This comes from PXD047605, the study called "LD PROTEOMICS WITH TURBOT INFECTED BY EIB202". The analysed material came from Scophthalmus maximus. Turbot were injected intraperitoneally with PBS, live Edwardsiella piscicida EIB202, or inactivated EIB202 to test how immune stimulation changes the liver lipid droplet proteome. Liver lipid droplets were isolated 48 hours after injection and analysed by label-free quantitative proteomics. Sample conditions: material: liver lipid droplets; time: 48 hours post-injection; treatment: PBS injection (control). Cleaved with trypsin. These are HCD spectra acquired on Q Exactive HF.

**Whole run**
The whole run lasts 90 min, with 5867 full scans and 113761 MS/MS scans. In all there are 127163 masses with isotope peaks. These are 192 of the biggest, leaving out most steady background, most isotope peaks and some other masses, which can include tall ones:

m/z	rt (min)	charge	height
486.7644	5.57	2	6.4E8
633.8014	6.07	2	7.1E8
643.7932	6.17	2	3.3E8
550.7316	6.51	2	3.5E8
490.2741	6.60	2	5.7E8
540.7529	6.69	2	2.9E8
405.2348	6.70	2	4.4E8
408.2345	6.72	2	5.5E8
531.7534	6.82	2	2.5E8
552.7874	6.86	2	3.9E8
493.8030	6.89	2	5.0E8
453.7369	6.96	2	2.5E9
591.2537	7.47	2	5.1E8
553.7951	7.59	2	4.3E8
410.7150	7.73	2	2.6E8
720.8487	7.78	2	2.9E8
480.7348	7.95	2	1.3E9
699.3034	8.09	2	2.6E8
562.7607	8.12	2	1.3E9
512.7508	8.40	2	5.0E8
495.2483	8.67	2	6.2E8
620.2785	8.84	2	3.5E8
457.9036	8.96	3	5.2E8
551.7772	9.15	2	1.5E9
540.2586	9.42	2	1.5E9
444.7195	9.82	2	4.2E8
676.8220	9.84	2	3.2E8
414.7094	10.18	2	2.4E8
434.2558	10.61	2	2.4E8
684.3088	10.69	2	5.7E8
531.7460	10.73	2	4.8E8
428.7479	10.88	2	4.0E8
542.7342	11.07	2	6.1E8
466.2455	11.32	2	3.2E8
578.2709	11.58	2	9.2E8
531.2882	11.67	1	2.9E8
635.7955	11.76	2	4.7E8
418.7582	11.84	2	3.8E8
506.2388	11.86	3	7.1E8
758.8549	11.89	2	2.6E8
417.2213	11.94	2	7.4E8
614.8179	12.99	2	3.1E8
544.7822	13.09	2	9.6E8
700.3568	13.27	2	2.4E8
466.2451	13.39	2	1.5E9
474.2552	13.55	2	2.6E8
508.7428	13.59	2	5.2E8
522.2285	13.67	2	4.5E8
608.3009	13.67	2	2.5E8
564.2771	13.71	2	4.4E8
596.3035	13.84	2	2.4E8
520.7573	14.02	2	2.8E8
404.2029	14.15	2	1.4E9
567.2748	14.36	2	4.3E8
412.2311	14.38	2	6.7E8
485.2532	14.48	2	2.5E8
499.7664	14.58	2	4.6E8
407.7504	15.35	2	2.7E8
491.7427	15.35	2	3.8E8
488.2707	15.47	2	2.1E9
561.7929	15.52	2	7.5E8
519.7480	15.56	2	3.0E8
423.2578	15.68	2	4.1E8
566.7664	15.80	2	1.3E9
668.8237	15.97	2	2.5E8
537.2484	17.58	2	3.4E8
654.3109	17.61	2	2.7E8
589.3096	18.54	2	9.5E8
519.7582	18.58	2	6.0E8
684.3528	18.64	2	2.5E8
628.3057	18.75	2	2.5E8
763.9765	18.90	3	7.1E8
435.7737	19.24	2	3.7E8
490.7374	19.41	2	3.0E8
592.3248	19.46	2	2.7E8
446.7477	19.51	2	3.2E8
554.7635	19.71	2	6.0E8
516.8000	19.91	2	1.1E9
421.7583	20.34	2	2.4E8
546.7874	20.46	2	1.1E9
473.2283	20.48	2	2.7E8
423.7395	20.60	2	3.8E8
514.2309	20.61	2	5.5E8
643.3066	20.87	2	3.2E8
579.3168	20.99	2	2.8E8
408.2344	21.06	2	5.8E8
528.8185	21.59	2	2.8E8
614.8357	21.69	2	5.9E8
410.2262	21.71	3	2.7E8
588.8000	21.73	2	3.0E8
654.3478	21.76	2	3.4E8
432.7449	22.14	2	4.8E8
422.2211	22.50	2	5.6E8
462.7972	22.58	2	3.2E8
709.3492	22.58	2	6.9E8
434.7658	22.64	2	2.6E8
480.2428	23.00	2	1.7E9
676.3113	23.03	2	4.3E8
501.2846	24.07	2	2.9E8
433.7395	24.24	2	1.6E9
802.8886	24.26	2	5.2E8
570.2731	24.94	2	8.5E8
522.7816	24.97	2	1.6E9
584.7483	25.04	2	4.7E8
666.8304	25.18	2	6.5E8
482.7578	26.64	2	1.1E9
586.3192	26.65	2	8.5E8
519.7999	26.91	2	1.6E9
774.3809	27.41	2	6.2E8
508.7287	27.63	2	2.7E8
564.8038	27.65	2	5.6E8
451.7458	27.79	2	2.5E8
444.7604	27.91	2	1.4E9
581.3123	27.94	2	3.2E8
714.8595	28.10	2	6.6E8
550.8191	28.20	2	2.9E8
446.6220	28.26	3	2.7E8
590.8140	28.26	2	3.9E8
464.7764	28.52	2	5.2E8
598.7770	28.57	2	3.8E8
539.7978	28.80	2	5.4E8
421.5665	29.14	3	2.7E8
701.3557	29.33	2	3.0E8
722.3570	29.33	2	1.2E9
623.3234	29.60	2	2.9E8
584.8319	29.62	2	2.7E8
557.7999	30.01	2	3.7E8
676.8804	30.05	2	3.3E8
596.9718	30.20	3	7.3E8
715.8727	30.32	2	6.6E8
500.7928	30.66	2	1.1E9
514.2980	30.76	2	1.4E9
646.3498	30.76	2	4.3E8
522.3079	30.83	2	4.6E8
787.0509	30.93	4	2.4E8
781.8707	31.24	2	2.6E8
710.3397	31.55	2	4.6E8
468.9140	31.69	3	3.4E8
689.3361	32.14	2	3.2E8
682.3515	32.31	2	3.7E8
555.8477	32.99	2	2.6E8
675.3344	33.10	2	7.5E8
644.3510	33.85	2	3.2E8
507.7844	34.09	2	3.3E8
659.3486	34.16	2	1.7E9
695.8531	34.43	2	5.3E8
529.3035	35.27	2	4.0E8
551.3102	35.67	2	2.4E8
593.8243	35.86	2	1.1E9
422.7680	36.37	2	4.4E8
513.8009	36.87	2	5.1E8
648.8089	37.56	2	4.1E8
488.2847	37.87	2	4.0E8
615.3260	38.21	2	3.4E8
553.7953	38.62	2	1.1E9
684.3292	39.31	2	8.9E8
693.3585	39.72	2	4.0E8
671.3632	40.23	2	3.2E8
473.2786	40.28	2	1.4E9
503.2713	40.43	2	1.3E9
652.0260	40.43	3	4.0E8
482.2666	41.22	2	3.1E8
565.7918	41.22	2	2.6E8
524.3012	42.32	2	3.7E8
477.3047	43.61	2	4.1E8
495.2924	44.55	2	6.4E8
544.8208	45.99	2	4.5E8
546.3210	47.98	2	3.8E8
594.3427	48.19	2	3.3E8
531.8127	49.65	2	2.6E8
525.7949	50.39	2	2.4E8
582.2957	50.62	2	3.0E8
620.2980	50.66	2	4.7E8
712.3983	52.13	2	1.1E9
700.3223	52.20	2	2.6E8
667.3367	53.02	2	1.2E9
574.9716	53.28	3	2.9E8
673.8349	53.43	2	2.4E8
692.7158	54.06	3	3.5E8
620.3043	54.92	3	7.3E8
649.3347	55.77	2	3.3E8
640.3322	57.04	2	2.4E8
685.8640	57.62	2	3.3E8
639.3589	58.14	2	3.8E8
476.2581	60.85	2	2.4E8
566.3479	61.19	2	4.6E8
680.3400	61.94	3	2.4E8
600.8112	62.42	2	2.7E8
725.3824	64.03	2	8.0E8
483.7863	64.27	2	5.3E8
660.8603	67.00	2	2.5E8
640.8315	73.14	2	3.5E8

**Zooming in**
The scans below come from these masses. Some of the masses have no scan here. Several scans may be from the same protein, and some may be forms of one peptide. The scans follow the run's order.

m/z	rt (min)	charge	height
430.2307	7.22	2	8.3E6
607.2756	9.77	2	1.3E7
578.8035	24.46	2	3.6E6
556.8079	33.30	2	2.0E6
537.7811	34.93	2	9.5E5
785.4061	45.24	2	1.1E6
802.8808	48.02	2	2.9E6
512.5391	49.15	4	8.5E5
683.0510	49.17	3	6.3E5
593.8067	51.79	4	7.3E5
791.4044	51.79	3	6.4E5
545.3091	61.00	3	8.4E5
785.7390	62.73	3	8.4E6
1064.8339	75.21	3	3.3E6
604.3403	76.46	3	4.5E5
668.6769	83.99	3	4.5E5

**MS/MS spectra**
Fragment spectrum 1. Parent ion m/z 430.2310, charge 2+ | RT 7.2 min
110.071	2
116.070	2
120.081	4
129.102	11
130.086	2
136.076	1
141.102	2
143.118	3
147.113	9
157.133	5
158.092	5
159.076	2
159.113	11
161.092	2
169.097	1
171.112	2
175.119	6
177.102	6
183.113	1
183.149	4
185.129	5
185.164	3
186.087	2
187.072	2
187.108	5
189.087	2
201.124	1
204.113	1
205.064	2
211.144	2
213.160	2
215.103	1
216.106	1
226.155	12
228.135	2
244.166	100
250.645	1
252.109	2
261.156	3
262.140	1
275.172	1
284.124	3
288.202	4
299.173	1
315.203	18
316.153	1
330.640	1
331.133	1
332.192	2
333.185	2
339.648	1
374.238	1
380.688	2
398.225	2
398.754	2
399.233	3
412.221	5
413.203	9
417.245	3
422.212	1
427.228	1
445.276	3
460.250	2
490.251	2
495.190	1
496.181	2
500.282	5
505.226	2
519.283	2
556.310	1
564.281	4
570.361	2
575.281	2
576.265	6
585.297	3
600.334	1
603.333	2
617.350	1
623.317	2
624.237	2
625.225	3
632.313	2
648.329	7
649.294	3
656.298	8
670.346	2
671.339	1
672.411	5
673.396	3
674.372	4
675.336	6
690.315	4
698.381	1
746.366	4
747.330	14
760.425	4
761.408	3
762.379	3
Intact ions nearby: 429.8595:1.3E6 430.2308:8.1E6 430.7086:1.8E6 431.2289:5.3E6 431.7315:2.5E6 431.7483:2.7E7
Fragment assignments:
129.102  y1-H2O+
130.086  y1-NH3+
147.113  y1+
157.133  a2+
185.129  b2+
201.124  y2-NH3+
316.153  y3-NH3+
505.226  y5+
576.265  y6+
675.336  y7+
746.366  y8+
ID: LAVAGDDAK (0.90)

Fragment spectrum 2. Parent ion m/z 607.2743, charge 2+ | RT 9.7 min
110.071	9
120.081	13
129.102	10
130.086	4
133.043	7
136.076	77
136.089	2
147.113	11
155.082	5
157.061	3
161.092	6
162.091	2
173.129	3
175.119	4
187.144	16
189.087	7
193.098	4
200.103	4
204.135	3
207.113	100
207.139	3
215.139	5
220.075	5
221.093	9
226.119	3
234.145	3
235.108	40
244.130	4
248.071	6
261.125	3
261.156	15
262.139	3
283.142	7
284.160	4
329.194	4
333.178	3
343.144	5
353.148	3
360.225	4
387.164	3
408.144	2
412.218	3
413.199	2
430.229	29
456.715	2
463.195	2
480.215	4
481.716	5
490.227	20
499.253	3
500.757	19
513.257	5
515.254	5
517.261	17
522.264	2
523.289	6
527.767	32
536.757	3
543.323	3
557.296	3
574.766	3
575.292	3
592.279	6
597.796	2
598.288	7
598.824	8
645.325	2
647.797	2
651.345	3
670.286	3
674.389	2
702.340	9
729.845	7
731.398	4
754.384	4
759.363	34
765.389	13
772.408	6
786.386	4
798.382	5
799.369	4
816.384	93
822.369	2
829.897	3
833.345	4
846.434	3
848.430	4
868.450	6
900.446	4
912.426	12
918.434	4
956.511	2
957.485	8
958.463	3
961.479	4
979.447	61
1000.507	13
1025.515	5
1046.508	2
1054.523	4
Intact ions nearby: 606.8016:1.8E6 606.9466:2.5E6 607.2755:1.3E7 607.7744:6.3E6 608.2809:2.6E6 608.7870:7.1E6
Fragment assignments: -
ID: unknown

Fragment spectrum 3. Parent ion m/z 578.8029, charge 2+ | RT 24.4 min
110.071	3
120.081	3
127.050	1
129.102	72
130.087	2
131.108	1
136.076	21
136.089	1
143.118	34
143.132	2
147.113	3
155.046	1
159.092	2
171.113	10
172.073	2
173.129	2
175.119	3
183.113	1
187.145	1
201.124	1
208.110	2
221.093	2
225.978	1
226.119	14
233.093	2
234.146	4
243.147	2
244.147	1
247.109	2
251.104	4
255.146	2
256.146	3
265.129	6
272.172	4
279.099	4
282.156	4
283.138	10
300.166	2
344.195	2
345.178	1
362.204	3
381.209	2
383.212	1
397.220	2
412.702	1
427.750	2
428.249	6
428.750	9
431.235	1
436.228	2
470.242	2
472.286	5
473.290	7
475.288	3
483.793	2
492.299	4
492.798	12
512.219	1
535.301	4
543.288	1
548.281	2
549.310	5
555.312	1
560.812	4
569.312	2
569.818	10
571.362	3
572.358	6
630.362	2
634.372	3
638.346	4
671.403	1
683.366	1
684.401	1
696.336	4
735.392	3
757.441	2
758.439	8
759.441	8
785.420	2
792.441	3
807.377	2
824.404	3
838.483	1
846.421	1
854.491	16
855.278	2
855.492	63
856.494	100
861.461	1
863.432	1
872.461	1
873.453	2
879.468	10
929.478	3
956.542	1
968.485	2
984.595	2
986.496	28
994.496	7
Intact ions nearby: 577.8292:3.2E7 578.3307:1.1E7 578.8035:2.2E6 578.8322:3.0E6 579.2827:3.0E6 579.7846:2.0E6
Fragment assignments:
120.081  F immonium
129.102  y1-H2O+
130.087  y1-NH3+
136.076  Y immonium
143.118  a2+
147.113  y1+
171.113  b2+
234.146  y2+
344.195  y3-H2O+
345.178  y3-NH3+
362.204  y3+
475.288  y4+
543.288  y10++
638.346  y5+
785.420  y6+
872.461  y7+
929.478  y8+
968.485  y9-H2O+
986.496  y9+
ID: AVGGSFYLQSK (0.99)
Another precursor seems to contribute: GNKPWVSLPR (2+), giving b2+ 172.073, y1+ 175.119, y2+ 272.172, b3+ 300.166, b4+ 397.220, y4+ 472.286, y6+ 757.441, y7+ 854.491

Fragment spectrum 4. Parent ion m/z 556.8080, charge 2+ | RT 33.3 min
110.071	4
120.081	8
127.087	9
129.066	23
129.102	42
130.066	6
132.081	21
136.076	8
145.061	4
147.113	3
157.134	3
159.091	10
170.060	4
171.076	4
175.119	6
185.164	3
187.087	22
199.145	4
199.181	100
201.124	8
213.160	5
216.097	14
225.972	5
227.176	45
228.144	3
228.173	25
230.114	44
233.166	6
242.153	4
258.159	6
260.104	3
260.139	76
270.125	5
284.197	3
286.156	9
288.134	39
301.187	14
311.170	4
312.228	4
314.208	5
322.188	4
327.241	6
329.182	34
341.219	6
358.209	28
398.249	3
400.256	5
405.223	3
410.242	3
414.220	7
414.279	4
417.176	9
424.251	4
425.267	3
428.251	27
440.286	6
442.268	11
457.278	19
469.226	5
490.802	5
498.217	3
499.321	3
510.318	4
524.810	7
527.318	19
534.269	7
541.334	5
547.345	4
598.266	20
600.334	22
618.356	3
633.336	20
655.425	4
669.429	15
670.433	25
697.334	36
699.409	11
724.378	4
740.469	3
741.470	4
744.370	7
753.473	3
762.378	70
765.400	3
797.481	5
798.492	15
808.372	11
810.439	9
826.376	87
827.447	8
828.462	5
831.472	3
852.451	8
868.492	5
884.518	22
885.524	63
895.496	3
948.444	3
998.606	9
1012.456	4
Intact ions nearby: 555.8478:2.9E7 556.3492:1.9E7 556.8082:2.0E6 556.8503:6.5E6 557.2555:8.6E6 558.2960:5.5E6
Fragment assignments:
129.102  y1-H2O+
147.113  y1+
159.091  W immonium
258.159  a2+
286.156  b2+
405.223  y8-H2O++
414.220  b3+
600.334  y6+
699.409  y7+
810.439  y8-NH3+
827.447  y8+
ID: VWQVPEGGLK (0.90)
Another precursor seems to contribute: TWEVEM[Oxidation]FR (2+), giving y1+ 175.119, b2+ 288.134, y2+ 322.188, b3+ 417.176, y3+ 469.226, y4+ 598.266, y5+ 697.334, y6+ 826.376, y7+ 1012.456

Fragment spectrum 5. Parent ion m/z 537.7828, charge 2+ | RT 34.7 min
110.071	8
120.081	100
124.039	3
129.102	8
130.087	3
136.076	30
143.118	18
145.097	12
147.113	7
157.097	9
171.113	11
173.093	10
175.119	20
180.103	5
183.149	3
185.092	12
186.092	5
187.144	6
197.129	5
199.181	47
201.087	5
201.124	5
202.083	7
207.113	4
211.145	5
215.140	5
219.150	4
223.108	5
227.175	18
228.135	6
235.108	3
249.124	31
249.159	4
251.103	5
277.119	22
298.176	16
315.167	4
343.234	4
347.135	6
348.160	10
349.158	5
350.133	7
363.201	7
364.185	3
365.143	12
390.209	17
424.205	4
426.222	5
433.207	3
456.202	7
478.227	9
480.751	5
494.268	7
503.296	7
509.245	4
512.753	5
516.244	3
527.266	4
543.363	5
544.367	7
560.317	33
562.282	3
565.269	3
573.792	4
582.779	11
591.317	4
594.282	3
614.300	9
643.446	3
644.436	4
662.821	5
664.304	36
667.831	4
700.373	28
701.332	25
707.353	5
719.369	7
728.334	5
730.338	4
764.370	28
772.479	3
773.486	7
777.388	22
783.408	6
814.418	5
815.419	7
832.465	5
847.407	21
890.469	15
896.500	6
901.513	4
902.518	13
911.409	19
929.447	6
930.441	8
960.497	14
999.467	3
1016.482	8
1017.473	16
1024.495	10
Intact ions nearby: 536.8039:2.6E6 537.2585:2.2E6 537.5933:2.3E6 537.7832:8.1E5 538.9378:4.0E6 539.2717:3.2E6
Fragment assignments:
157.097  a2+
175.119  y1+
185.092  b2+
298.176  b3+
363.201  y3+
478.227  y4+
494.268  y8++
664.304  y5+
777.388  y6+
890.469  y7+
ID: SPLIWDTSR (0.90)
Another precursor seems to contribute: FEAVFSDLSSTNHR (3+), giving b2+ 277.119, y3+ 426.222, y4+ 527.266, y5+ 614.300, y6+ 701.332, y7+ 814.418, y8+ 929.447, y9+ 1016.482

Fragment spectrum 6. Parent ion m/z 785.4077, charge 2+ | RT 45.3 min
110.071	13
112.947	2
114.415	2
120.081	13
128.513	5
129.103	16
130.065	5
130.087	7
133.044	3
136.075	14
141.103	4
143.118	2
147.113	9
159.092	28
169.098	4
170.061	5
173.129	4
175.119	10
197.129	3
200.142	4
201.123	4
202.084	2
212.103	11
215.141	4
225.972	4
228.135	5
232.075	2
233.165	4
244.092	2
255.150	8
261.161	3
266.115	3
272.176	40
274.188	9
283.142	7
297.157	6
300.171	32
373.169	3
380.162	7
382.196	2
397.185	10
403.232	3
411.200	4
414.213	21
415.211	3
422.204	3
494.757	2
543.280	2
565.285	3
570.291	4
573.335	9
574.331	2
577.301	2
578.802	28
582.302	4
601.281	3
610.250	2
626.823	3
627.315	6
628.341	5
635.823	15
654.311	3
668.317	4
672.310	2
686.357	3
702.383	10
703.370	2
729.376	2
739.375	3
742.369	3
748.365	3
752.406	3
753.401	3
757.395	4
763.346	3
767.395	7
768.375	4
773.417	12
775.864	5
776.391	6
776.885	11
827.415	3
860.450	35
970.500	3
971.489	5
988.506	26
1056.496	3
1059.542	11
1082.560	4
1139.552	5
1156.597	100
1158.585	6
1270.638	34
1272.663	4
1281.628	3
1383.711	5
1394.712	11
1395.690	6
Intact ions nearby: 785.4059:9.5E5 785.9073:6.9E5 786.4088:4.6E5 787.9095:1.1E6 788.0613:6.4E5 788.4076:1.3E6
Fragment assignments: -
ID: unassigned

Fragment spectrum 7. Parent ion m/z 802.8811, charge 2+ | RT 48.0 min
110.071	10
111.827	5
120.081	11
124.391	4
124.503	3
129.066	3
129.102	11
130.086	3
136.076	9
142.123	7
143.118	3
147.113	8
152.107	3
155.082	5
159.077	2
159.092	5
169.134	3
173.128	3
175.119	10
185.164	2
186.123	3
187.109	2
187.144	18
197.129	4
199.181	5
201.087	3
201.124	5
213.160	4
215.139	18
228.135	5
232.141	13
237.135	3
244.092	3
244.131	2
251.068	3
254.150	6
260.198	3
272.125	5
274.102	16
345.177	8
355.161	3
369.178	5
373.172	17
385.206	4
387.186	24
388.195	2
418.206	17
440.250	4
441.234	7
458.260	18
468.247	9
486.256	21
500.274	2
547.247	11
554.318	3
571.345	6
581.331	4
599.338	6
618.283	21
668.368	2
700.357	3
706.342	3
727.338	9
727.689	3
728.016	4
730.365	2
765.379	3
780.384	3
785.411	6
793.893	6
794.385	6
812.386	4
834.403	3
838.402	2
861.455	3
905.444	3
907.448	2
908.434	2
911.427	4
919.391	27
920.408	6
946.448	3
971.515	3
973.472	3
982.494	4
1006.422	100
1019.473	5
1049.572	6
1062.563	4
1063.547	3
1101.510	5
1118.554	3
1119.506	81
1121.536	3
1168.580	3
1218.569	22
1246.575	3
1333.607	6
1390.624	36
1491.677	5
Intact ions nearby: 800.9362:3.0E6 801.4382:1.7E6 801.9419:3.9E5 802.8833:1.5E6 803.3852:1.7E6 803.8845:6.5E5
Fragment assignments:
159.077  internal TG
159.092  W immonium
173.128  internal LS-CO
175.119  y1+
185.164  internal VL-CO
187.144  a2+
197.129  b2-H2O+
201.087  internal AE
201.124  internal LS
213.160  internal VL
215.139  b2+
232.141  y2+
244.092  internal GEG
254.150  b3-H2O+
272.125  internal GDV
274.102  internal TGD
369.178  b4-H2O+
373.172  internal TGDV
385.206  internal GDVL
387.186  b4+
418.206  y4+
458.260  a5+
468.247  b5-H2O+
486.256  b5+
547.247  y5+
571.345  a6+
581.331  b6-H2O+
599.338  b6+
618.283  y6+
668.368  b7-H2O+
919.391  y8+
1006.422  y9+
1101.510  y10-H2O+
1119.506  y10+
1218.569  y11+
1333.607  y12+
1390.624  y13+
1491.677  y14+
ID: LTGDVLSDWAEGEGR (0.99)

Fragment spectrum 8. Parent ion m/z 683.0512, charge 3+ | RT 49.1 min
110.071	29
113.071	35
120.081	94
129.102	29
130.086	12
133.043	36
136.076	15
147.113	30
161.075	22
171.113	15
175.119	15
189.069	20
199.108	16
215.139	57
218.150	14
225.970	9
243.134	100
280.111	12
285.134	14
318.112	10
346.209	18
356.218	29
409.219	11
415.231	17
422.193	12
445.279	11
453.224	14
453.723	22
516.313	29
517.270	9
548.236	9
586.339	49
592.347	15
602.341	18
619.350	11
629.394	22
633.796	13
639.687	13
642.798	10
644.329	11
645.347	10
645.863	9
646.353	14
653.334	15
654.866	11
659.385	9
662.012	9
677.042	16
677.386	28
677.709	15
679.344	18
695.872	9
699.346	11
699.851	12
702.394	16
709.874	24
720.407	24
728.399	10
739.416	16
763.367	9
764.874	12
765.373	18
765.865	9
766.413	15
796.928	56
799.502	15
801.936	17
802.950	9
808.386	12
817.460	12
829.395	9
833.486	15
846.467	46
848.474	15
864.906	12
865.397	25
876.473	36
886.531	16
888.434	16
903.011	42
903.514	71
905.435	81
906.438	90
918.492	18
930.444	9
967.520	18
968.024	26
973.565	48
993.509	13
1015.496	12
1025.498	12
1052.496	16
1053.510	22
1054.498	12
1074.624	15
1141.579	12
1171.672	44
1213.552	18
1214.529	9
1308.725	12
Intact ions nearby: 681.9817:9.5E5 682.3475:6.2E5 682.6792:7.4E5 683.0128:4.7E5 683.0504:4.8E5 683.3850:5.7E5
Fragment assignments:
110.071  H immonium
120.081  F immonium
129.102  y1-H2O+
130.086  y1-NH3+
147.113  y1+
171.113  internal GL
199.108  internal PT
215.139  a2+
218.150  y2+
243.134  b2+
285.134  internal HF
346.209  y4+
356.218  b3+
422.193  internal HFH
445.279  y5+
516.313  y6+
586.339  y13++
592.347  b5+
602.341  y18+++
629.394  y7+
644.329  b12-H2O++
645.863  y14-H2O++
646.353  y14-NH3++
653.334  b12++
654.866  y14++
677.042  prec-H2O+++
709.874  b13++
728.399  y15++
739.416  b6+
766.413  b14++
796.928  y16++
799.502  y9+
801.936  b15++
846.467  y17++
848.474  a7+
876.473  b7+
886.531  y10+
903.011  y18++
903.514  y18++ iso1
967.520  y19++
968.024  y19++ iso1
973.565  y11+
1074.624  y12+
1171.672  y13+
1308.725  y14+
ID: LELVHFHPTSSGLLAVGAAK (0.99)
Another precursor seems to contribute: IAHSPLTIC[Carbamidomethyl]FPEYTGPNK (3+), giving b4+ 409.219, y4+ 415.231, y6+ 679.344, b7+ 720.407, y7+ 808.386, b8+ 833.486, y8+ 905.435

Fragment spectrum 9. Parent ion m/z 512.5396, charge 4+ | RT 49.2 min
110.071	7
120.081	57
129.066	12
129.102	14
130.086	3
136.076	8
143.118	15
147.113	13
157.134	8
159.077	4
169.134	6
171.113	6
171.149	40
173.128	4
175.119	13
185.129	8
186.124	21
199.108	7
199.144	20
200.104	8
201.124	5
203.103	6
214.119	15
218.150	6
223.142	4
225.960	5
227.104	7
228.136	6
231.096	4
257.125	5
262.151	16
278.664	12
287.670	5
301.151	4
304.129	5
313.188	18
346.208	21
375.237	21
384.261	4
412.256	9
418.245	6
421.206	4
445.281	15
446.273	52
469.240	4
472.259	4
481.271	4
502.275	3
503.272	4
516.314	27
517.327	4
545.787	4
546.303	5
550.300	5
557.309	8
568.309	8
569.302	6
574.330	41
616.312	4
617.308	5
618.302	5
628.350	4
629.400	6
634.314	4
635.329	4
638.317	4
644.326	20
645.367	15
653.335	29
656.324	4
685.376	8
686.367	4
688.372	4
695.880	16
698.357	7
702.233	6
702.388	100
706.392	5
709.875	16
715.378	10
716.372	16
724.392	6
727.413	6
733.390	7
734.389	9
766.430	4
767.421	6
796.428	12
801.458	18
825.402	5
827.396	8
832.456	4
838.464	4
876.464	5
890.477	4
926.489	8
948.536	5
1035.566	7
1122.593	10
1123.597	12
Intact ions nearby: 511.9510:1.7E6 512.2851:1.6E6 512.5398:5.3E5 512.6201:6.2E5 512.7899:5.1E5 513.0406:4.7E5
The same neutral mass as scan 8, in a different charge state and at about the same time. The peaks in common include scan 8's b12++, b13++, y1+, y2+, y4+, y5+, y6+ and y7+.
Fragment assignments:
110.071  H immonium
120.081  F immonium
129.102  y1-H2O+
130.086  y1-NH3+
147.113  y1+
200.104  internal GAA
201.124  y2-NH3+
218.150  y2+
223.142  y5++
228.136  internal AVG
287.670  b5-H2O++
346.208  y4+
445.281  y5+
516.314  y6+
574.330  b5-H2O+
629.400  y7+
644.326  b12-H2O++
653.335  b12++
709.875  b13++
876.464  b7+
ID: LELVHFHPTSSGLLAVGAAK (0.90)
Another precursor seems to contribute: VVNVSSFVGAQALSR (3+), giving y1+ 175.119, b2+ 199.144, y2+ 262.151, b3+ 313.188, y3+ 375.237, b4+ 412.256, y4+ 446.273, y6+ 645.367, y7+ 702.388, b7+ 733.390, y8+ 801.458, b8+ 832.456, y10+ 1035.566, y11+ 1122.593

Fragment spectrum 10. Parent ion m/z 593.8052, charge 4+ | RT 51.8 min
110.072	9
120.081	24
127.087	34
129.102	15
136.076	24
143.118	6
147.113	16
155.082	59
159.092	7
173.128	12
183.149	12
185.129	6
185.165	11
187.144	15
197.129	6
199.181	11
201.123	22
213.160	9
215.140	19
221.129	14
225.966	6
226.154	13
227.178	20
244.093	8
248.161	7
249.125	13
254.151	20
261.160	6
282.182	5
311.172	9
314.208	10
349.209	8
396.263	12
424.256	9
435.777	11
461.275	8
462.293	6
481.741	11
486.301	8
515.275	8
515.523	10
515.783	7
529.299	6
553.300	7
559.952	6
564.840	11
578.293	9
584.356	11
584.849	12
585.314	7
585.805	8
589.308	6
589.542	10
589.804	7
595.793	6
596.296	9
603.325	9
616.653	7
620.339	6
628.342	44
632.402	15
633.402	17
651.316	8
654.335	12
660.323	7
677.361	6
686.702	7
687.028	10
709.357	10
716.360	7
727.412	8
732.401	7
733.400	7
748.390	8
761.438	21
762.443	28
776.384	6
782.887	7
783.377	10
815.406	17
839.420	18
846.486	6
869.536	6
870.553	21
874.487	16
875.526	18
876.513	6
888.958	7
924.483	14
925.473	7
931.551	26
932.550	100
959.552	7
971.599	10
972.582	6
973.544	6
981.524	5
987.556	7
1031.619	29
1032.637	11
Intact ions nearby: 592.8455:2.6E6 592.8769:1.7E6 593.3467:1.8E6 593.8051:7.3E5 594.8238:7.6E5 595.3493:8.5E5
Fragment assignments:
110.072  H immonium
129.102  y1-H2O+
147.113  y1+
159.092  W immonium
244.093  b2+
515.275  y18++++
515.523  y18++++ iso1
559.952  y14+++
578.293  b6-H2O+
585.805  y10++
589.308  prec-H2O++++
589.542  prec-NH3++++
596.296  b6+
603.325  y5-NH3+
616.653  y16+++
620.339  y5+
654.335  y11++
677.361  b7-H2O+
686.702  y18+++
709.357  y12-H2O++
748.390  y6+
782.887  y13++
839.420  y14++
888.958  y15++
924.483  y16++
981.524  y8-NH3+
ID: QDAPLAVLEQHGDHLQSLSWK (0.99)
Another precursor seems to contribute: GPVGLEGLLTTK (2+), giving b2+ 155.082, y2+ 248.161, b3+ 254.151, b4+ 311.172, y3+ 349.209, b5+ 424.256, y4+ 462.293, b6+ 553.300, y6+ 632.402, y7+ 761.438, y9+ 931.551

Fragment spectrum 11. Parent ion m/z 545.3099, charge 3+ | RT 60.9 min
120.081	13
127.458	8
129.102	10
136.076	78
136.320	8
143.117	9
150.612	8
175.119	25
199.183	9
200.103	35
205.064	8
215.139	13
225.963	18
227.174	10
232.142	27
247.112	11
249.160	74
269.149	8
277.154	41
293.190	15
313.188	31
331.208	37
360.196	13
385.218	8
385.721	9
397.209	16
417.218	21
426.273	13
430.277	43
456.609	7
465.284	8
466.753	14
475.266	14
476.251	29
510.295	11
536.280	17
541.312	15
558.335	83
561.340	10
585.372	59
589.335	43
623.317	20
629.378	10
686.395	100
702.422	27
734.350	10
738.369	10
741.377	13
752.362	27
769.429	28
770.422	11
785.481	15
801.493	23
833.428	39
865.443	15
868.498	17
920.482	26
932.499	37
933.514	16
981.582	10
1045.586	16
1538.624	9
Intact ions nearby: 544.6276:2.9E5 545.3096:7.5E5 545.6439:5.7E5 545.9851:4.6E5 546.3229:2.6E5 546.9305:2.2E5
Fragment assignments:
136.076  Y immonium
175.119  y1+
199.183  internal II-CO
200.103  internal AQ
205.064  internal M[Oxidation]G
227.174  internal II
232.142  y2+
247.112  internal VM[Oxidation]
249.160  a2+
277.154  b2+
313.188  internal LAQ
331.208  y3+
360.196  internal IVM[Oxidation]
385.218  y8-CH4SO++
417.218  y8++
426.273  internal LAQI
430.277  y4+
466.753  y9++
476.251  b4+
541.312  y5-NH3+
558.335  y5+
561.340  a5+
589.335  b5+
629.378  y6+
686.395  y7+
702.422  b6+
769.429  y8-CH4SO+
801.493  b7+
833.428  y8+
868.498  y9-CH4SO+
932.499  y9+
981.582  y10-CH4SO+
1045.586  y10+
ID: YLAQIIVM[Oxidation]GAQVVGR (0.99)
Another precursor seems to contribute: GSPVEAIILESPYTR (3+), giving y4+ 536.280, y5+ 623.317, y6+ 752.362, y7+ 865.443

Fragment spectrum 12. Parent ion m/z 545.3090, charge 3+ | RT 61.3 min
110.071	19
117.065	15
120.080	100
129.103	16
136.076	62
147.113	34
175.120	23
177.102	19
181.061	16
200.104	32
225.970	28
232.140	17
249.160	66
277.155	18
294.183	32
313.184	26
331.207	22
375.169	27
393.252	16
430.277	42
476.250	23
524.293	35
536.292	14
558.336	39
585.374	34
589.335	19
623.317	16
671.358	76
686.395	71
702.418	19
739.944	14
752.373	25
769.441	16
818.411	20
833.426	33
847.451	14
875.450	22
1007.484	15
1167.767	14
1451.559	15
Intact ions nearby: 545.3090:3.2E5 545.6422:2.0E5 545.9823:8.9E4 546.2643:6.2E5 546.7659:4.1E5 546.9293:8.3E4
The same precursor as scan 11 and at about the same time. The peaks in common include scan 11's b6+, y1+, y2+, y3+, y4+, y5+, y7+ and y8+.
Fragment assignments:
136.076  Y immonium
175.120  y1+
232.140  y2+
249.160  a2+
277.155  b2+
331.207  y3+
375.169  internal VM[Oxidation]GA
430.277  y4+
476.250  b4+
558.336  y5+
589.335  b5+
686.395  y7+
702.418  b6+
833.426  y8+
ID: YLAQIIVM[Oxidation]GAQVVGR (0.99)
Another precursor seems to contribute: ESGFFMVFK (2+), giving y1+ 147.113, y2+ 294.183, y3+ 393.252, y4+ 524.293, y5+ 671.358, y7+ 875.450

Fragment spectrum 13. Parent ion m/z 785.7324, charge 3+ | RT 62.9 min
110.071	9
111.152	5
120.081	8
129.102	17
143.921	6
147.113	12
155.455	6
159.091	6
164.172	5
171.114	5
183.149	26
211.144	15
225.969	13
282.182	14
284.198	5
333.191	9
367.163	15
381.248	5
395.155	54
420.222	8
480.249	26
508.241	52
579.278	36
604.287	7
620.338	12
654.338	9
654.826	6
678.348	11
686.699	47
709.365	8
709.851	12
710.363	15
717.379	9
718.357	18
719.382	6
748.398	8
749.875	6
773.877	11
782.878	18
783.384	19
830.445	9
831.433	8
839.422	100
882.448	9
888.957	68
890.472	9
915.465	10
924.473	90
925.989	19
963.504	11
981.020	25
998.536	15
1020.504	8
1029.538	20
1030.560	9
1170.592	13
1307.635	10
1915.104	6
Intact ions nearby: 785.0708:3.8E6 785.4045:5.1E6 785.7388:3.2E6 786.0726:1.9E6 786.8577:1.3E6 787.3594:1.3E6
Against scan 10, the neutral mass is about 17.02 Da lighter. Recurring here: that scan's y1+, y5+, y6+, y13++, y14++, y15++, y16++ and y18+++. Moved by the same mass: that scan's b6+ to 579.278.
Fragment assignments:
110.071  H immonium
129.102  y1-H2O+
147.113  y1+
159.091  W immonium
171.114  internal AV
183.149  internal PL-CO
211.144  internal PL
282.182  internal APL
284.198  internal LAV
333.191  y2+
367.163  a4+
381.248  internal PLAV
395.155  b4+
420.222  y3+
480.249  a5+
508.241  b5+
579.278  b6+
620.338  y5+
678.348  b7+
686.699  y18+++
709.851  y12-NH3++
718.357  y12++
748.398  y6+
773.877  y13-H2O++
782.878  y13++
783.384  y13++ iso1
839.422  y14++
888.957  y15++
915.465  y16-H2O++
924.473  y16++
981.020  y17++
998.536  y8+
1029.538  y18++
1170.592  y10+
1307.635  y11+
ID: [Gln->pyro-Glu]-QDAPLAVLEQHGDHLQSLSWK (0.99)

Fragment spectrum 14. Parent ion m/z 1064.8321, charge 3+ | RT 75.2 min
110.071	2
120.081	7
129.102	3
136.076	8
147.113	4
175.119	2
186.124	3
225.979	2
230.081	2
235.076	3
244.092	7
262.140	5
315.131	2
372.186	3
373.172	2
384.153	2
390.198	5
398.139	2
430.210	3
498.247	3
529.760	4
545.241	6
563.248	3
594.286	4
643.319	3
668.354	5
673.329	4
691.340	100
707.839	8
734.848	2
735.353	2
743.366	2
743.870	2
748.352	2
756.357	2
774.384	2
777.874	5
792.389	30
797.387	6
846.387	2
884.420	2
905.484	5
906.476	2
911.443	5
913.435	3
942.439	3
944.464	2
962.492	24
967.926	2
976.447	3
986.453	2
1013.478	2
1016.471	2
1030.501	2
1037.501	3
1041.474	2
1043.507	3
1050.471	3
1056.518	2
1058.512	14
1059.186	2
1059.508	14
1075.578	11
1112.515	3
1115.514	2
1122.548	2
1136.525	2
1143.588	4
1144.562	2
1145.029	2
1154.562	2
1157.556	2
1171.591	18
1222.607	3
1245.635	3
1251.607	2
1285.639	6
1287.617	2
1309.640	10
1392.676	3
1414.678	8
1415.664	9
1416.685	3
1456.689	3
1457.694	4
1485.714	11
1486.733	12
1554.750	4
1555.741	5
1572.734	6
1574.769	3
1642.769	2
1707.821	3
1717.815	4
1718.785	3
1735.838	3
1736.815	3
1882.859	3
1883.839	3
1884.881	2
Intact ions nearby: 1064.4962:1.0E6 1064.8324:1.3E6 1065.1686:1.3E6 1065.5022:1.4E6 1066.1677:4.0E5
Fragment assignments: -
ID: none found

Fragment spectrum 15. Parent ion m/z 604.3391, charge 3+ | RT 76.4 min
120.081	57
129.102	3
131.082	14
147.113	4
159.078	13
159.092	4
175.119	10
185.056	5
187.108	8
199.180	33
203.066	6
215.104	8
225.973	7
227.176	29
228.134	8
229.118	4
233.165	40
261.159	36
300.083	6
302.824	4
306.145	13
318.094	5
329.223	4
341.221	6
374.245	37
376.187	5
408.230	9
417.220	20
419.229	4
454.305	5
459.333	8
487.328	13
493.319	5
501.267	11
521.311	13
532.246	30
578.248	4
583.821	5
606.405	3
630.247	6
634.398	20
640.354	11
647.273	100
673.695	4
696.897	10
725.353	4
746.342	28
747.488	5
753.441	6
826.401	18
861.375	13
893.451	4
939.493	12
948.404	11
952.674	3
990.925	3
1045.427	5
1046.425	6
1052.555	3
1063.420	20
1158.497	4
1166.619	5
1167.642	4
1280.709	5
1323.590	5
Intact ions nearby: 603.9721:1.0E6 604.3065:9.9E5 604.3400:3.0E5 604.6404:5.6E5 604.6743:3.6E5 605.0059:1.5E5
Fragment assignments:
120.081  F immonium
129.102  y1-H2O+
131.082  a2+
147.113  y1+
159.078  b2+
306.145  b3+
341.221  internal LLN
419.229  b4+
454.305  internal LLLN
501.267  y4+
583.821  y10++
640.354  y11++
696.897  y12++
725.353  y6+
753.441  y13++
826.401  y7+
939.493  y8+
1166.619  y10+
ID: SAFLLLNLLTSHPEQK (0.99)
Another precursor seems to contribute: ILFIFIDSDVDDNQR (3+), giving y1+ 175.119, b2+ 227.176, b3+ 374.245, y3+ 417.220, b4+ 487.328, y4+ 532.246, b5+ 634.398, y5+ 647.273, y6+ 746.342, y7+ 861.375, y8+ 948.404, y11+ 1323.590

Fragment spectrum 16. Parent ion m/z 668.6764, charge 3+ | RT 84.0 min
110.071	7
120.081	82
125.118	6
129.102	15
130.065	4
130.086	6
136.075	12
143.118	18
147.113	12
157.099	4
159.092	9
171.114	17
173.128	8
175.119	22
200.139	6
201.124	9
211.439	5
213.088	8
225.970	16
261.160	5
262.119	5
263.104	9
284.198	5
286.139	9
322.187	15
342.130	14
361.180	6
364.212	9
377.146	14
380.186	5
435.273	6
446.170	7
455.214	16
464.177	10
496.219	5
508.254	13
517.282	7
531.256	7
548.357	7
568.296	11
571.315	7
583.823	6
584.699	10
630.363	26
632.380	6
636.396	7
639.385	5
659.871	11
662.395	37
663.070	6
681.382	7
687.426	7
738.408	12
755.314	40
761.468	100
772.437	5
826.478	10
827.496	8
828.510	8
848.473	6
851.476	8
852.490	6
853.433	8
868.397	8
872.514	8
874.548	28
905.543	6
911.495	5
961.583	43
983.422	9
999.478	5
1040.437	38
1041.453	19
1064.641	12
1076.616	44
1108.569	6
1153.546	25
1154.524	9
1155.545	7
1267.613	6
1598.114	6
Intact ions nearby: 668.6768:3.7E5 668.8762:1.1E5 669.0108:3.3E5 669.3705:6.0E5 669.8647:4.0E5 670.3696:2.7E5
Fragment assignments:
120.081  F immonium
143.118  a2+
171.114  b2+
175.119  y1+
284.198  b3+
286.139  internal LGD
342.130  internal PDE
361.180  y3+
455.214  internal LPDE
508.254  y4+
568.296  internal PDELI
681.382  internal PDELIL
738.408  b7+
755.314  y6+
851.476  b8+
868.397  y7+
983.422  y8+
1040.437  y9+
1153.546  y10+
ID: GLLPDELILGDLSC[Carbamidomethyl]FADR (0.99)
Another precursor seems to contribute: GGFDSIVNLIFR (2+), giving b3+ 262.119, y2+ 322.187, b4+ 377.146, y3+ 435.273, b5+ 464.177, y4+ 548.357, y5+ 662.395, y6+ 761.468, y7+ 874.548, y8+ 961.583, y9+ 1076.616

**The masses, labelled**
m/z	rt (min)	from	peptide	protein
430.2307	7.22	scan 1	LAVAGDDAK	CORO7
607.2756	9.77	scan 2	unassigned	-
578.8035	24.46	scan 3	AVGGSFYLQSK	CORO7
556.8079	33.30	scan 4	VWQVPEGGLK	CORO7
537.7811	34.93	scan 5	SPLIWDTSR	CORO7
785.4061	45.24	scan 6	unassigned	-
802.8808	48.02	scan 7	LTGDVLSDWAEGEGR	Aspartate dehydrogenase domain-containing protein (A0A2U9CSV0)
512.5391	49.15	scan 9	LELVHFHPTSSGLLAVGAAK	CORO7
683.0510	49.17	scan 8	LELVHFHPTSSGLLAVGAAK	CORO7
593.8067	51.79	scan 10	QDAPLAVLEQHGDHLQSLSWK	CORO7
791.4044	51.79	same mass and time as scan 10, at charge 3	QDAPLAVLEQHGDHLQSLSWK	CORO7
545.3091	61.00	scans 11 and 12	YLAQIIVM[Oxidation]GAQVVGR	CORO7
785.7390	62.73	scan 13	[Gln->pyro-Glu]-QDAPLAVLEQHGDHLQSLSWK	CORO7
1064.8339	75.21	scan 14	unassigned	-
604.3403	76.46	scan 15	SAFLLLNLLTSHPEQK	Aspartate dehydrogenase domain-containing protein (A0A2U9CSV0)
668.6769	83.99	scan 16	GLLPDELILGDLSC[Carbamidomethyl]FADR	Aspartate dehydrogenase domain-containing protein (A0A2U9CSV0)

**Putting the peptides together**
- Scans 1, 3, 4, 5, 8, 9, 10, 11, 12 and 13: 7 peptides of Coronin (CORO7, A0A8D3CS30). These scans cover residues 52-101, 401-409, 412-421, 768-782 and 851-861 of its 890 residues.
- Scans 7, 15 and 16: 3 peptides of Aspartate dehydrogenase domain-containing protein (SMAX5B_020777, A0A2U9CSV0). These scans cover residues 225-240, 406-423 and 516-530 of its 634 residues.